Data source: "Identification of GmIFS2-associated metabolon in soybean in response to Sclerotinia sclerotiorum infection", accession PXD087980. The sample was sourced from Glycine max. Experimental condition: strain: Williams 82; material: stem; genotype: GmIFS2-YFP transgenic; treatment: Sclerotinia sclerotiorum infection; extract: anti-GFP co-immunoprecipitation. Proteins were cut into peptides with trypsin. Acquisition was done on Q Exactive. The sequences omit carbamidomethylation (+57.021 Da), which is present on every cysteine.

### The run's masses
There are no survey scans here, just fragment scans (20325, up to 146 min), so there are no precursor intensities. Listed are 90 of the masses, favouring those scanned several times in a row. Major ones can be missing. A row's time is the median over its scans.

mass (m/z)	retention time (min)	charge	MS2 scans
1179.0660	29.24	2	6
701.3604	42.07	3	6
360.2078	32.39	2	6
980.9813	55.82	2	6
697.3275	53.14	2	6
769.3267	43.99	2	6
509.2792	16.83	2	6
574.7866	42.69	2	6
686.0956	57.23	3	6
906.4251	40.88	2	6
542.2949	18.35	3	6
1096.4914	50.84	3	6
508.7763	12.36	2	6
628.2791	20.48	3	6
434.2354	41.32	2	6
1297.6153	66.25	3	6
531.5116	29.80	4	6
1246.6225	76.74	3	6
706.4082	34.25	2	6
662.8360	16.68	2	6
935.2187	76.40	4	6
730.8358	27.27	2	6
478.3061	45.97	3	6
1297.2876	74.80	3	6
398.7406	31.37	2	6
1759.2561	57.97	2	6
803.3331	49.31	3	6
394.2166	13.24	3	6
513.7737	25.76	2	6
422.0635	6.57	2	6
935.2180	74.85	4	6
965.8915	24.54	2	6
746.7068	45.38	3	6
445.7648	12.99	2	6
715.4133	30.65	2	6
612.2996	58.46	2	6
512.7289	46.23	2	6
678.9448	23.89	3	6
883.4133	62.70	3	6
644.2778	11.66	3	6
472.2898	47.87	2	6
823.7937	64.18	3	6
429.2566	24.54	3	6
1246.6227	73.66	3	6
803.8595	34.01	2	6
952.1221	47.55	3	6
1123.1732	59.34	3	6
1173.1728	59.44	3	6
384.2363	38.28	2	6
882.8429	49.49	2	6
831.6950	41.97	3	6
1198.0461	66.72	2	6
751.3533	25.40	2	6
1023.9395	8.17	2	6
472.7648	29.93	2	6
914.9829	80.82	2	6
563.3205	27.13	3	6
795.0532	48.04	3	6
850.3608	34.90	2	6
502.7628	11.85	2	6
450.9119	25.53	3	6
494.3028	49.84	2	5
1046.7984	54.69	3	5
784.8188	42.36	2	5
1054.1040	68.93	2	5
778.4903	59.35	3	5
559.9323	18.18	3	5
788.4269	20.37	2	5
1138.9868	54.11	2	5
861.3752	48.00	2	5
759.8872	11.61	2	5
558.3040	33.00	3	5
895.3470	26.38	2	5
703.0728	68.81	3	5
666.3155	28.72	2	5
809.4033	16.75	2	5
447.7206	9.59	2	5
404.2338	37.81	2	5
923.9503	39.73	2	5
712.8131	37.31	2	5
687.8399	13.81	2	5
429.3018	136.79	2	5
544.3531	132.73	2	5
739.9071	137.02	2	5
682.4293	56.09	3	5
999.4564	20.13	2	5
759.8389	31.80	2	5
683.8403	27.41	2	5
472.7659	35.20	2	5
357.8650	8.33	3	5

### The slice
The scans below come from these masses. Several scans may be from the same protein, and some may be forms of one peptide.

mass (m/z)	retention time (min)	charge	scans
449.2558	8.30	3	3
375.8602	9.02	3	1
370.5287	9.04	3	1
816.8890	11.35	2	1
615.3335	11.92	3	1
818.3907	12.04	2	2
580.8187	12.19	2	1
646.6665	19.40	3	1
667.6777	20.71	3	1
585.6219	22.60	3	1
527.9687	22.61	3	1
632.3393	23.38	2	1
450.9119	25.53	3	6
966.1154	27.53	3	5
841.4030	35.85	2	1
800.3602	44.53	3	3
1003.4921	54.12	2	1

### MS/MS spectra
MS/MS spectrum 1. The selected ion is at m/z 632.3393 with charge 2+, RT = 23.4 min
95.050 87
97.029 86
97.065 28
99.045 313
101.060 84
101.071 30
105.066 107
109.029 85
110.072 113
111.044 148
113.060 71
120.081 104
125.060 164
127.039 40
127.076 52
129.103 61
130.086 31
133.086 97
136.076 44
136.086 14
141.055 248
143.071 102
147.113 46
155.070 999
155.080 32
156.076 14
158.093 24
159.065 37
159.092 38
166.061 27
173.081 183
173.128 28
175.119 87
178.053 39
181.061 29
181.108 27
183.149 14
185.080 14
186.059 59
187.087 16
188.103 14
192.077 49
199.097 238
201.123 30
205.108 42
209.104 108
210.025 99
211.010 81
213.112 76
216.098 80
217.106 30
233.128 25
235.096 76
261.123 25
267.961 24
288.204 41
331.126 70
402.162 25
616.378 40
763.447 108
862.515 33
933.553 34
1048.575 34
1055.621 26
Peak annotations:
mz,ion
175.119,y1
616.378,y6
763.447,y7
862.515,y8
933.553,y9
1048.575,y10
216.098,b2
331.126,b3
402.162,b4
158.093,y1-NH3
188.103,a2
101.071,Q immonium
120.081,F immonium
Rank 1: SQDAVFGLAVTR (prob. 90%)

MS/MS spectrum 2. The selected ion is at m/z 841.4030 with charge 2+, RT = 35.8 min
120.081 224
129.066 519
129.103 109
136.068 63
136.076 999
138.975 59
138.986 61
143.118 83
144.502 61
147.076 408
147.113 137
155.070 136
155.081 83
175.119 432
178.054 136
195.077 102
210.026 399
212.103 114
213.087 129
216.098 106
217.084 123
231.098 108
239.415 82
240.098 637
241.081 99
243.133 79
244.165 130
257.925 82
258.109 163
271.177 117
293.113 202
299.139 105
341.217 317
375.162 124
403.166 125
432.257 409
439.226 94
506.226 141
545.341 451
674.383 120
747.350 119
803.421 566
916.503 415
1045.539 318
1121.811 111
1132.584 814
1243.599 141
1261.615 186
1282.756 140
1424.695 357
Peak annotations:
mz,ion
175.119,y1
432.257,y4
545.341,y5
674.383,y6
803.421,y7
916.503,y8
1045.539,y9
1132.584,y10
1261.615,y11
1424.695,y12
258.109,b2
271.177,y2-NH3
1243.599,y11-H2O
240.098,b2-H2O
241.081,b2-NH3
403.166,b3-H2O
217.084,ES internal
243.133,EL internal
293.113,YE internal
136.076,Y immonium
Rank 1: EQYESELEELGSIR (prob. 99%)

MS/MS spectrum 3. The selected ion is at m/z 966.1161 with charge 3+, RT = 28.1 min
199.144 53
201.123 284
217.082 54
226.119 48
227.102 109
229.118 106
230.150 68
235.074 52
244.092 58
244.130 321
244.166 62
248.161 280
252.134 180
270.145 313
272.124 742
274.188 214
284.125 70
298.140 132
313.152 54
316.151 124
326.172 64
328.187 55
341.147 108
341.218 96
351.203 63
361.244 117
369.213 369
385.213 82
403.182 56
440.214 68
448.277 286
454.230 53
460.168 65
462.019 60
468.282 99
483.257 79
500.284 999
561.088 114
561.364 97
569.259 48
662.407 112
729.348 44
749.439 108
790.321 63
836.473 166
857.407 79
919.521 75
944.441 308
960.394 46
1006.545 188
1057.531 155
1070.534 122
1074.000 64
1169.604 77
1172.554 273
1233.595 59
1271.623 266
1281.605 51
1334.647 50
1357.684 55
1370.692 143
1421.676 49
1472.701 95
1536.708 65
Peak annotations:
mz,ion
248.161,y2
361.244,y3
448.277,y4
561.364,y5
662.407,y6
749.439,y7
836.473,y8
1070.534,y10
1233.595,y11
1334.647,y12
1421.676,y13
1536.708,y14
272.124,b3
385.213,b4
230.150,y2-H2O
483.257,y9-H2O(2+)
1006.545,y10-CH4SO
1169.604,y11-CH4SO
1357.684,y13-CH4SO
1472.701,y14-CH4SO
569.259,b6-H2O
244.130,a3
298.140,LDS-H2O internal
316.151,LDS internal
328.187,VLD internal
403.182,DSVT internal
460.168,TDQD internal
Rank 1: DGVLDSVTDQDSKDSTYSM[Oxidation]SSTLSLTK (prob. 99%)

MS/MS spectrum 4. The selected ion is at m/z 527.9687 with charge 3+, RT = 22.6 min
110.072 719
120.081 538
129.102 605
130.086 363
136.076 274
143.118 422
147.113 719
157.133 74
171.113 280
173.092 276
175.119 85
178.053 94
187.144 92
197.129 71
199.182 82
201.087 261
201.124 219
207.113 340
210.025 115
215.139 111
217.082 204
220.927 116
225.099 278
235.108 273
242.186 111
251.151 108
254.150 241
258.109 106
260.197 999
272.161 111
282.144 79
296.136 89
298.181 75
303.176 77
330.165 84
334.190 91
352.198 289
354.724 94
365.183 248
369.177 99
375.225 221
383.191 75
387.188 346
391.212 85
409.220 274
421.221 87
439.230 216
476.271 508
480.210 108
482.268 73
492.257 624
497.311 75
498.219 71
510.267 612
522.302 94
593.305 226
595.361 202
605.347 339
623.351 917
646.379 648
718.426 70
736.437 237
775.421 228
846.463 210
Peak annotations:
mz,ion
147.113,y1
260.197,y2
375.225,y3
476.271,y4
646.379,y6
775.421,y7
846.463,y8
215.139,b2
352.198,b3
439.230,b4
510.267,b5
623.351,b6
736.437,b7
129.102,y1-H2O
130.086,y1-NH3
242.186,y2-H2O
197.129,b2-H2O
334.190,b3-H2O
421.221,b4-H2O
492.257,b5-H2O
605.347,b6-H2O
303.176,b6-H2O(2+)
718.426,b7-H2O
187.144,a2
595.361,a6
143.118,GI-CO internal
171.113,GI internal
173.092,AE-CO internal
201.087,AE internal
217.082,TD internal
225.099,HS internal
251.151,LH internal
254.150,SAL-H2O internal
258.109,AEG internal
272.161,SAL internal
296.136,HSA internal
330.165,ITD internal
387.188,GITD internal
409.220,LHSA internal
110.072,H immonium
Rank 1: TLHSALLAEGITDIK (prob. 99%)

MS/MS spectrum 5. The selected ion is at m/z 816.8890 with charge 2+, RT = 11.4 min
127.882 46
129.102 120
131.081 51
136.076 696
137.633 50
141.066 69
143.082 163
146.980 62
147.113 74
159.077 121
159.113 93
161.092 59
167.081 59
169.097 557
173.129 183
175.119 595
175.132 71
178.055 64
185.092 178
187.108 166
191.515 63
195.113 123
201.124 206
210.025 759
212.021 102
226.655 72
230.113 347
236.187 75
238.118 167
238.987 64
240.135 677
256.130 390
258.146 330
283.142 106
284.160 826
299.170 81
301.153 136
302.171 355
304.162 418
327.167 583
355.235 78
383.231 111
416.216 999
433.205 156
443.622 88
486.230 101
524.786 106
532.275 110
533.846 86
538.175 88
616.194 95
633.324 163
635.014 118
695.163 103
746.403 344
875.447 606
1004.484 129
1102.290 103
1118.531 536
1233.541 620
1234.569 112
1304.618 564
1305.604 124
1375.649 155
Peak annotations:
mz,ion
175.119,y1
304.162,y2
433.205,y3
532.275,y4
633.324,y5
746.403,y6
875.447,y7
1004.484,y8
1118.531,y9
1233.541,y10
1304.618,y11
1375.649,y12
187.108,b2
258.146,b3
169.097,b2-H2O
240.135,b3-H2O
159.113,a2
131.081,SA-CO internal
141.066,SA-H2O internal
143.082,AA internal
159.077,SA internal
173.129,TV-CO internal
201.124,TV internal
230.113,SAA internal
301.153,SAAA internal
Rank 1: VSAAADNEELTVEER (prob. 99%)

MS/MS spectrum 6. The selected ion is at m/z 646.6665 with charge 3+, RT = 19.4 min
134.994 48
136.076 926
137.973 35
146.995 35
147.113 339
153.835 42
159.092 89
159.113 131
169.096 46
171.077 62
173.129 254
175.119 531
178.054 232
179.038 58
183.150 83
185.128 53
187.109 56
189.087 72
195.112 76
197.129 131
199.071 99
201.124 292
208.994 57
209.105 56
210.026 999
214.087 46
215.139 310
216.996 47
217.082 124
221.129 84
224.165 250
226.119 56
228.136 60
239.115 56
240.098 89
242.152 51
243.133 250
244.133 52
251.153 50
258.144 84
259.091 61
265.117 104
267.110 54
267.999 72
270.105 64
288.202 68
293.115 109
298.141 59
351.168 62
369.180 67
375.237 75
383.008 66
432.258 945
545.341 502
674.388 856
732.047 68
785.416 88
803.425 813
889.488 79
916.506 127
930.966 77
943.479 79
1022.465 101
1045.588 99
Against scan 2, the neutral mass is about 256.19 Da heavier. Recurring here: scan 2's y1, y4, y5, y6, y7 and y8.
Peak annotations:
mz,ion
175.119,y1
288.202,y2
375.237,y3
432.258,y4
545.341,y5
674.388,y6
803.425,y7
916.506,y8
1022.465,b8
785.416,y7-H2O
173.129,SI-CO internal
189.087,ES-CO internal
199.071,ES-H2O internal
201.124,SI internal
215.139,EL-CO internal
217.082,ES internal
243.133,EL internal
258.144,KE internal
259.091,EE internal
265.117,YE-CO internal
293.115,YE internal
136.076,Y immonium
Rank 1: KKEQYESELEELGSIR (prob. 99%)

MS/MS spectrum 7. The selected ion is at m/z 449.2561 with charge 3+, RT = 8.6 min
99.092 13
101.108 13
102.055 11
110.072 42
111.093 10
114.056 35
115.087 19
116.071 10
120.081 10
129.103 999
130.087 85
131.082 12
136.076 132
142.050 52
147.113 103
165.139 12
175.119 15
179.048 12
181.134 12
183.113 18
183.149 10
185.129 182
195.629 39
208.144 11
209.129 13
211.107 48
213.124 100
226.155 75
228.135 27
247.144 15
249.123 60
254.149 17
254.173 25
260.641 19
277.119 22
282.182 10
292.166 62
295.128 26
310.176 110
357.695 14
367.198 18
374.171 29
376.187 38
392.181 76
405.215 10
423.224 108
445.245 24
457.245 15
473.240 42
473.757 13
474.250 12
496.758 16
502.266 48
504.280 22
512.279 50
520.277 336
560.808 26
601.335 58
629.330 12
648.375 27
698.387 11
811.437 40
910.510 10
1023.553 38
Peak annotations:
mz,ion
175.119,y1
520.277,b4
260.641,b4(2+)
310.176,b5(2+)
367.198,b6(2+)
473.240,b8(2+)
502.266,b4-H2O
601.335,b5-H2O
101.108,a1
392.181,IYD internal
136.076,Y immonium
Rank 1: KIYDVNPDILR (prob. 95%)

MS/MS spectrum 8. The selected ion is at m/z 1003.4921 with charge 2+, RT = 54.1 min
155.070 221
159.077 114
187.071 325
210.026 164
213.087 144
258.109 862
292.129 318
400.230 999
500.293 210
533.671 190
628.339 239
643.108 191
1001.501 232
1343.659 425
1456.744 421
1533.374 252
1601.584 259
Peak annotations:
mz,ion
400.230,y4
628.339,y6
1001.501,y9
1343.659,y12
1456.744,y13
187.071,b2
258.109,b3
159.077,a2
292.129,YQ internal
Rank 1: DAAYQIINDELMLDGAPR selected as M+1 (prob. 90%)

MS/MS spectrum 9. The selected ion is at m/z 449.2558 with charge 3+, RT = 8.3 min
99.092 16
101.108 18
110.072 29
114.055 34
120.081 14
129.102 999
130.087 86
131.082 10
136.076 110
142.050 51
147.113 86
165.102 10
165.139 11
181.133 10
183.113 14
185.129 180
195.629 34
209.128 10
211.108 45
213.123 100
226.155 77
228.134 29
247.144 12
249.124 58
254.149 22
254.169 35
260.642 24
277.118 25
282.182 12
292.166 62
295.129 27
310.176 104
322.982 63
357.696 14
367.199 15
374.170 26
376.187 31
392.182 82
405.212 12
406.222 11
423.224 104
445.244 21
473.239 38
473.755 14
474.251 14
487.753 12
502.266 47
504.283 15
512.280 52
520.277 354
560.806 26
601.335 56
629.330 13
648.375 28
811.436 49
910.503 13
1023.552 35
The same neutral mass and time as scan 7, whose b4, b4(2+), b5(2+), b6(2+) and b8(2+) are here too. So it is probably the same peptide, though this scan can't settle it alone.
Peak annotations: -
Rank 1: no peptide assigned

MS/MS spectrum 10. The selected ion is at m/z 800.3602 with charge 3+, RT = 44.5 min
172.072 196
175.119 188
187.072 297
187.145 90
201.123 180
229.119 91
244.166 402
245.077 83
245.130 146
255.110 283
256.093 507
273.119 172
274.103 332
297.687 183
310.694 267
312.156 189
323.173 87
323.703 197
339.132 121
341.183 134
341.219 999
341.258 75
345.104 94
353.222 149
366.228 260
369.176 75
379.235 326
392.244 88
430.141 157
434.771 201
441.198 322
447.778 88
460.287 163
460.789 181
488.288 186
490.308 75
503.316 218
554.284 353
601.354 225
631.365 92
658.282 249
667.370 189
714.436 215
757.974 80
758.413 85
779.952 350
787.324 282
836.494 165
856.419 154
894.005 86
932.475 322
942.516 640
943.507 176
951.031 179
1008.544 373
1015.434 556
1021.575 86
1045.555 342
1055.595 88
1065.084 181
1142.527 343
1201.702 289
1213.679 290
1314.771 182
Peak annotations:
mz,ion
175.119,y1
856.419,y6
658.282,b6
787.324,b7
1015.434,b9
Rank 1: GRDVDDELDLQ[Deamidated]GNDLEEYFR (prob. 65%); or GRDVDDELDLQGN[Deamidated]DLEEYFR (prob. 10%)

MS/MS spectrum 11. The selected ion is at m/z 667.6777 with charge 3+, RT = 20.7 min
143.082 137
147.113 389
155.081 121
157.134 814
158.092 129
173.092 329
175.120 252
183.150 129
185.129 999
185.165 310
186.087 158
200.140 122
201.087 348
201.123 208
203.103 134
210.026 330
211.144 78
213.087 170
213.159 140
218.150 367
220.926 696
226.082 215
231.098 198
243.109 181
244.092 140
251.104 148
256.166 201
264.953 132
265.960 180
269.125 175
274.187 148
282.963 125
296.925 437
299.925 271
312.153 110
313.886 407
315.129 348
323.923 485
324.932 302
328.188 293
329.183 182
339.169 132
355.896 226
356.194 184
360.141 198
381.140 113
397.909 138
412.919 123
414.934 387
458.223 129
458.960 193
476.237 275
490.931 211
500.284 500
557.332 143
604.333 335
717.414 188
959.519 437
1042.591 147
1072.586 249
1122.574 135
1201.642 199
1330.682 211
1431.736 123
Peak annotations:
mz,ion
147.113,y1
218.150,y2
476.237,y4
604.333,y5
717.414,y6
959.519,y8
1201.642,y10
1330.682,y11
1431.736,y12
185.129,b2
256.166,b3
200.140,y2-H2O
201.123,y2-NH3
329.183,y3-H2O
458.223,y4-H2O
157.134,a2
315.129,AEN internal
356.194,INQ internal
360.141,TEE internal
Rank 1: LAAENATEEINQLKEEAK (prob. 99%)

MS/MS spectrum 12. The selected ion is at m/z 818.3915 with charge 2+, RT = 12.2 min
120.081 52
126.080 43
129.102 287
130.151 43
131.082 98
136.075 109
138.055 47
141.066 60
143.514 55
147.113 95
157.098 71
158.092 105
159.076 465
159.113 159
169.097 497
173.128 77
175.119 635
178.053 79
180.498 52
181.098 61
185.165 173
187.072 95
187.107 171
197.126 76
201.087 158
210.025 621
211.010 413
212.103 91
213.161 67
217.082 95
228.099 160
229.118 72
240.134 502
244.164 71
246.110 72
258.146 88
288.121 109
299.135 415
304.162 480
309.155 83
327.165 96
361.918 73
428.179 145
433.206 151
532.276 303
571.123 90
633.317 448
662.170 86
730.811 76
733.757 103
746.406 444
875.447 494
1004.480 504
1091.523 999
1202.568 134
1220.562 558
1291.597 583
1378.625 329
Peak annotations:
mz,ion
175.119,y1
304.162,y2
433.206,y3
532.276,y4
633.317,y5
746.406,y6
875.447,y7
1004.480,y8
1091.523,y9
1220.562,y10
1291.597,y11
1378.625,y12
187.107,b2
258.146,b3
158.092,y1-NH3
1202.568,y10-H2O
169.097,b2-H2O
240.134,b3-H2O
327.165,b4-H2O
159.113,a2
131.082,SA-CO internal
141.066,SA-H2O internal
159.076,SA internal
201.087,AE internal
217.082,ES internal
228.099,SAS-H2O internal
229.118,VE internal
246.110,SAS internal
288.121,SAE internal
Rank 1: VSASAESEELTVEER (prob. 99%)

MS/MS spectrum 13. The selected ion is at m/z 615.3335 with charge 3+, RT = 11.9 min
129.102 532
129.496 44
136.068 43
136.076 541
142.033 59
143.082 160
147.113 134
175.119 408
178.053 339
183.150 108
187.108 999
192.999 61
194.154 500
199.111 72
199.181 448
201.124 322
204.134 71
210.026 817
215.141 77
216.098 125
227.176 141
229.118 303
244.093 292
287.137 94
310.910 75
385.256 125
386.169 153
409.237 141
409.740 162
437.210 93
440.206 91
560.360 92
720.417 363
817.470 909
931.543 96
Peak annotations:
mz,ion
175.119,y1
385.256,y3
720.417,y6
817.470,y7
409.237,y7(2+)
143.082,b2
386.169,b4
287.137,ANT internal
Rank 1: AAQDIANTELPPTHPIR (prob. 85%)

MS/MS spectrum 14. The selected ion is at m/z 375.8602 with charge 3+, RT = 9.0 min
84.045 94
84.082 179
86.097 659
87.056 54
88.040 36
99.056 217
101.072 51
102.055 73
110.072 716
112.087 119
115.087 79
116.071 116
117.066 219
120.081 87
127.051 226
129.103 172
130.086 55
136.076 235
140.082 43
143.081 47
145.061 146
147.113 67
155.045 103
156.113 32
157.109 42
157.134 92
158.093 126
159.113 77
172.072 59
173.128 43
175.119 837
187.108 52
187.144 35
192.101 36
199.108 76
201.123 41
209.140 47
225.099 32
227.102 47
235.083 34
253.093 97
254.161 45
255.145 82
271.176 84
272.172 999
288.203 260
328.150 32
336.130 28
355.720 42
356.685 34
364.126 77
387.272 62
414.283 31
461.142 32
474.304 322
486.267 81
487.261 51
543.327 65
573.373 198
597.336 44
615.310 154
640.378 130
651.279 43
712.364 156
Peak annotations:
mz,ion
175.119,y1
288.203,y2
387.272,y3
474.304,y4
573.373,y5
355.720,y6(2+)
172.072,b2
157.109,y1-H2O
158.093,y1-NH3
271.176,y2-NH3
155.045,b2-NH3
159.113,VS-CO internal
187.108,VS internal
225.099,DH-CO internal
253.093,DH internal
84.045,E-H2O immonium
86.097,L/I immonium
87.056,N immonium
88.040,D immonium
102.055,E immonium
110.072,H immonium
112.087,R-NH3 immonium
Rank 1: GNEDHVSVIR (prob. 99%)

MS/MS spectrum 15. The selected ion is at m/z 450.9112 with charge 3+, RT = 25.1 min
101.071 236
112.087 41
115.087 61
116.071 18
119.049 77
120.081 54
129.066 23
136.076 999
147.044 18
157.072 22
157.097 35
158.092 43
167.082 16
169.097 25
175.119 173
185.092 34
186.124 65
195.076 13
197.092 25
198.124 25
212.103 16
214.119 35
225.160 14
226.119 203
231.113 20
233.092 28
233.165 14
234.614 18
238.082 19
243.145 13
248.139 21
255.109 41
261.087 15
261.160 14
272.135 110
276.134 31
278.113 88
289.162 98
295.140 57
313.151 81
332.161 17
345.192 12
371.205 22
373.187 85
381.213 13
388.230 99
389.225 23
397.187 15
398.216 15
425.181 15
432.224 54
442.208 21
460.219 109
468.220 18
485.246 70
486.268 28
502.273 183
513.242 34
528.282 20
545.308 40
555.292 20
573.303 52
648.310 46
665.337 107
Peak annotations: -
Rank 1: none found

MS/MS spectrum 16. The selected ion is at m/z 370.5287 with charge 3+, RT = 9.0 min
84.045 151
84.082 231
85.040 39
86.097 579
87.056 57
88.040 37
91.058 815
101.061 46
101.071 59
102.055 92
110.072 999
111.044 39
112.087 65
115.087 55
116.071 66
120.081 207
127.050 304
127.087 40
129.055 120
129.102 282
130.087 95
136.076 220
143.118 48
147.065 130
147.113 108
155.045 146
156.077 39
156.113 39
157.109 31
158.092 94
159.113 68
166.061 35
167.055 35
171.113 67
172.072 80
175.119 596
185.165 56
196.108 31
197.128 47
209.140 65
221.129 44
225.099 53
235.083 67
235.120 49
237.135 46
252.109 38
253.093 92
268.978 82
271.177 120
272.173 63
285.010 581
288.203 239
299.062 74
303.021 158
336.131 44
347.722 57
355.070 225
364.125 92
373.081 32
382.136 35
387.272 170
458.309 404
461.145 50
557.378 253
Peak annotations:
mz,ion
175.119,y1
288.203,y2
387.272,y3
458.309,y4
557.378,y5
347.722,y6(2+)
172.072,b2
157.109,y1-H2O
158.092,y1-NH3
271.177,y2-NH3
155.045,b2-NH3
364.125,EDH-H2O internal
382.136,EDH internal
84.045,E-H2O immonium
86.097,L/I immonium
87.056,N immonium
88.040,D immonium
102.055,E immonium
110.072,H immonium
112.087,R-NH3 immonium
Rank 1: GNEDHVAVIR (prob. 99%)

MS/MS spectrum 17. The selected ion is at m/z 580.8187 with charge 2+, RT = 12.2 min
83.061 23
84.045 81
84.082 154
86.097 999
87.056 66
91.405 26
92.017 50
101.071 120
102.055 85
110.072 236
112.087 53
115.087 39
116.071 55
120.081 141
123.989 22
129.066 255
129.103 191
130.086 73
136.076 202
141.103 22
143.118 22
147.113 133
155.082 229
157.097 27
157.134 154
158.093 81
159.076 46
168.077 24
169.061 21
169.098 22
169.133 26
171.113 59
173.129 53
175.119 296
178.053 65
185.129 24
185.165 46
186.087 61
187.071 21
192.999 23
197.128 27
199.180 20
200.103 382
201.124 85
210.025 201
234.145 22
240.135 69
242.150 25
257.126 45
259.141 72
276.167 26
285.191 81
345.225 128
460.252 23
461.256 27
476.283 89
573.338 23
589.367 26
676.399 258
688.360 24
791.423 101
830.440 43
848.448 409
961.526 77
Peak annotations:
mz,ion
175.119,y1
276.167,y2
476.283,y4
589.367,y5
676.399,y6
791.423,y7
848.448,y8
961.526,y9
129.066,b2
200.103,b3
158.093,y1-NH3
259.141,y2-NH3
830.440,y8-H2O
101.071,a2
143.118,LG-CO internal
157.134,AL-CO internal
171.113,LG internal
173.129,SI-CO internal
185.129,AL internal
201.124,SI internal
242.150,GAL internal
86.097,L/I immonium
112.087,R-NH3 immonium
Rank 1: AGALGDSITVTR (prob. 99%)

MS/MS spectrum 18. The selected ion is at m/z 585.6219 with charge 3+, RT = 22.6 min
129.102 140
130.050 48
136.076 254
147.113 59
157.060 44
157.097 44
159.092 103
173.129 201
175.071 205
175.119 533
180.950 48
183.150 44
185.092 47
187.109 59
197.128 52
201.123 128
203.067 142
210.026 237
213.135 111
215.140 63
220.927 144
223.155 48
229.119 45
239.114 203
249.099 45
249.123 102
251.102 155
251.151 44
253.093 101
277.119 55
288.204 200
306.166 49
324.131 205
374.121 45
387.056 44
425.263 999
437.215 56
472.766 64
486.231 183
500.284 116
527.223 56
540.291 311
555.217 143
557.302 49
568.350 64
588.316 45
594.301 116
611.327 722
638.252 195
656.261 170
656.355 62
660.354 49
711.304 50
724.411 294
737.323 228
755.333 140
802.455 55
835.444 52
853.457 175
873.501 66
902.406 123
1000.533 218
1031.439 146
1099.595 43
Peak annotations:
mz,ion
175.119,y1
288.204,y2
425.263,y3
213.135,y3(2+)
540.291,y4
611.327,y5
306.166,y5(2+)
724.411,y6
853.457,y7
1099.595,y9
203.067,b2
555.217,b5
656.261,b6
755.333,b7
902.406,b8
1031.439,b9
594.301,y5-NH3
835.444,y7-H2O
660.354,y11-H2O(2+)
638.252,b6-H2O
737.323,b7-H2O
175.071,a2
527.223,a5
173.129,TV-CO internal
201.123,TV internal
223.155,HL-CO internal
239.114,HT internal
249.123,FE-CO internal
251.151,HL internal
253.093,DH internal
277.119,FE internal
324.131,ADH internal
437.215,IADH internal
Rank 1: DSSQHTVFEIADHLR (prob. 99%)

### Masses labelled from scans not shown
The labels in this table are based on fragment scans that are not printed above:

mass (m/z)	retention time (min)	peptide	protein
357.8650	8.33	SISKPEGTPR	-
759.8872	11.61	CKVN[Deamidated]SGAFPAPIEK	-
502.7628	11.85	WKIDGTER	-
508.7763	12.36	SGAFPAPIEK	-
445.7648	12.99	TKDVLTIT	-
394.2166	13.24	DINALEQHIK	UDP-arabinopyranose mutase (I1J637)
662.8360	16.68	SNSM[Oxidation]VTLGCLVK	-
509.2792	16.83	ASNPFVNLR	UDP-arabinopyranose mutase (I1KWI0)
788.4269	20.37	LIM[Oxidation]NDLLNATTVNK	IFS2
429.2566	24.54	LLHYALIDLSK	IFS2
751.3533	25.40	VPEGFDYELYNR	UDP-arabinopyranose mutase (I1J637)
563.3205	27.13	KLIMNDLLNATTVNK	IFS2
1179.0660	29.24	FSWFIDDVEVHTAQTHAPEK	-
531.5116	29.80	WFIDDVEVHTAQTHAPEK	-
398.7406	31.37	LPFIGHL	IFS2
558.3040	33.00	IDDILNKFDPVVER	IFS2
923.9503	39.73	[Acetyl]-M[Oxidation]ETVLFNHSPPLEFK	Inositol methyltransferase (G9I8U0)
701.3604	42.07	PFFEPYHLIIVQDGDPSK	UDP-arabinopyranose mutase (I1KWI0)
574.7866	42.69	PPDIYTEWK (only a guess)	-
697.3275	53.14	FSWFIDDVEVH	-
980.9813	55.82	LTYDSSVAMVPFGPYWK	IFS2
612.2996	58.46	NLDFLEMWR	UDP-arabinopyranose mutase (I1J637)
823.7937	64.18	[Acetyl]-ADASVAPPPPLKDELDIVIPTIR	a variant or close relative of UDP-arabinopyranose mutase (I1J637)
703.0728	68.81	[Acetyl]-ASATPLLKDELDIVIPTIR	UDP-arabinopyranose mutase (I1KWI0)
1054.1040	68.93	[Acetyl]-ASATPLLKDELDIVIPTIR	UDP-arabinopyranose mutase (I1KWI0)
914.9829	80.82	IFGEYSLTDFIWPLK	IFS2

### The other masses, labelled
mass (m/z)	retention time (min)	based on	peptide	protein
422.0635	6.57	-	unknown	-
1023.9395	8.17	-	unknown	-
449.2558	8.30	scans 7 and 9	KIYDVNPDILR	glucan endo-1,3-beta-D-glucosidase (K7MVE5)
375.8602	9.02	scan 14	GNEDHVSVIR	a variant or close relative of SGF14K
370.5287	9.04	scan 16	GNEDHVAVIR	SGF14K
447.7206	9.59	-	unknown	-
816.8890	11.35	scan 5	VSAAADNEELTVEER	a variant or close relative of SGF14K
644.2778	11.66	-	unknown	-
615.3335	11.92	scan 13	AAQDIANTELPPTHPIR	SGF14K
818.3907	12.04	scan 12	VSASAESEELTVEER	SGF14K
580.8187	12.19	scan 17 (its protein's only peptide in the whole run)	AGALGDSITVTR	60S ribosomal protein L22-2 (K7MZW1) (rests on one peptide)
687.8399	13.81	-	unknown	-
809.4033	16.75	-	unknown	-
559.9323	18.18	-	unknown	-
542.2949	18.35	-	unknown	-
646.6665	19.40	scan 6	KKEQYESELEELGSIR	Structural maintenance of chromosomes protein (I1LYK3)
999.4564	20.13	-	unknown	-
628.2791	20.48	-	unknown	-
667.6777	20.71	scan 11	LAAENATEEINQLKEEAK	Structural maintenance of chromosomes protein (I1LYK3)
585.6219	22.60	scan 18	DSSQHTVFEIADHLR	Glutamate decarboxylase (I1MQM4)
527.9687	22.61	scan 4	TLHSALLAEGITDIK	glucan endo-1,3-beta-D-glucosidase (K7MVE5)
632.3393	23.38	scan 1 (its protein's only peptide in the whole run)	SQDAVFGLAVTR	Aminopeptidase (I1JTZ0) (rests on one peptide)
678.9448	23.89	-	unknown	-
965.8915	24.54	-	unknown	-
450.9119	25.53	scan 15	unknown	-
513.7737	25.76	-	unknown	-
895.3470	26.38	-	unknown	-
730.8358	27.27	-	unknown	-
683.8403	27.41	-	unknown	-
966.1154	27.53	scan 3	DGVLDSVTDQDSKDSTYSM[Oxidation]SSTLSLTK	-
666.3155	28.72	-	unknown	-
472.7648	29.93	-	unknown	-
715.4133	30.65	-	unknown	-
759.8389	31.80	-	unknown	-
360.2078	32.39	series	likely an ethoxylated polymer, in a series 44.026 Da apart in neutral mass	-
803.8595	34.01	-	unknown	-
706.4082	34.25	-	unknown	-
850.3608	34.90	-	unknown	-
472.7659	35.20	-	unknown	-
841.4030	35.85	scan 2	EQYESELEELGSIR	Structural maintenance of chromosomes protein (I1LYK3)
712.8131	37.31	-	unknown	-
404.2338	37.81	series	likely an ethoxylated polymer, in a series 44.026 Da apart in neutral mass	-
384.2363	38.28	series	likely an ethoxylated polymer, in a series 44.026 Da apart in neutral mass	-
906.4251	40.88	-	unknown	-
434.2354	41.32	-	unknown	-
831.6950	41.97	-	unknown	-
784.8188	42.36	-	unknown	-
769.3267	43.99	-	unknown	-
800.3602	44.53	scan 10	GRDVDDELDLQ[Deamidated]GNDLEEYFR (uncertain)	Structural maintenance of chromosomes protein (I1LYK3), if the peptide is right
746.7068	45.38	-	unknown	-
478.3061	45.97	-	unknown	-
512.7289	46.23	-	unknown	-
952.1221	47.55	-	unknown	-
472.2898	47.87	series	likely an ethoxylated polymer, in a series 44.026 Da apart in neutral mass	-
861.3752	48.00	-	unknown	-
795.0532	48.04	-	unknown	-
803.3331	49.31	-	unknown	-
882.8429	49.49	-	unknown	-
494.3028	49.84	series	likely an ethoxylated polymer, in a series 44.026 Da apart in neutral mass	-
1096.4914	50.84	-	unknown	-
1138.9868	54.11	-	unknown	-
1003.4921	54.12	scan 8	DAAYQIINDELMLDGAPR selected as M+1	Glutamate decarboxylase (I1MQM4)
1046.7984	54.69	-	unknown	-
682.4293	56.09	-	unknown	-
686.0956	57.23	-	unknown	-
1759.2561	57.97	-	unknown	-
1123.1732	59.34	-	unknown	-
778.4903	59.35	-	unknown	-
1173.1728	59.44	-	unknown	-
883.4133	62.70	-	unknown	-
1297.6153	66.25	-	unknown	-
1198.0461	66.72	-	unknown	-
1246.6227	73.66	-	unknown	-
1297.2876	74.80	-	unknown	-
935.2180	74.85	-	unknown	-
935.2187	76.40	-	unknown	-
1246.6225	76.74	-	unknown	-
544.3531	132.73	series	likely an ethoxylated polymer, in a series 44.026 Da apart in neutral mass	-
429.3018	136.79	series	likely an ethoxylated polymer, in a series 44.026 Da apart in neutral mass	-
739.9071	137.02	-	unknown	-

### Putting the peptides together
- Scans 2, 6 and 11: 3 peptides of Structural maintenance of chromosomes protein (GLYMA_13G123700, I1LYK3). These scans cover residues 697-712 and 878-895 of its 1233 residues. Scan 10 may belong here too.
- Scans 4 and 7: 2 peptides of glucan endo-1,3-beta-D-glucosidase (LOC100793715, K7MVE5). These scans cover residues 56-66 and 137-151 of its 456 residues.
- Scans 5, 12, 13, 14 and 16: 5 peptides of 14-3-3 protein SGF14k (SGF14K, A0A0R0GRY6) or of its close relatives.
- Scans 8 and 18: 2 peptides of Glutamate decarboxylase (GLYMA_16G218500, I1MQM4). These scans cover residues 43-60 and 385-399 of its 499 residues.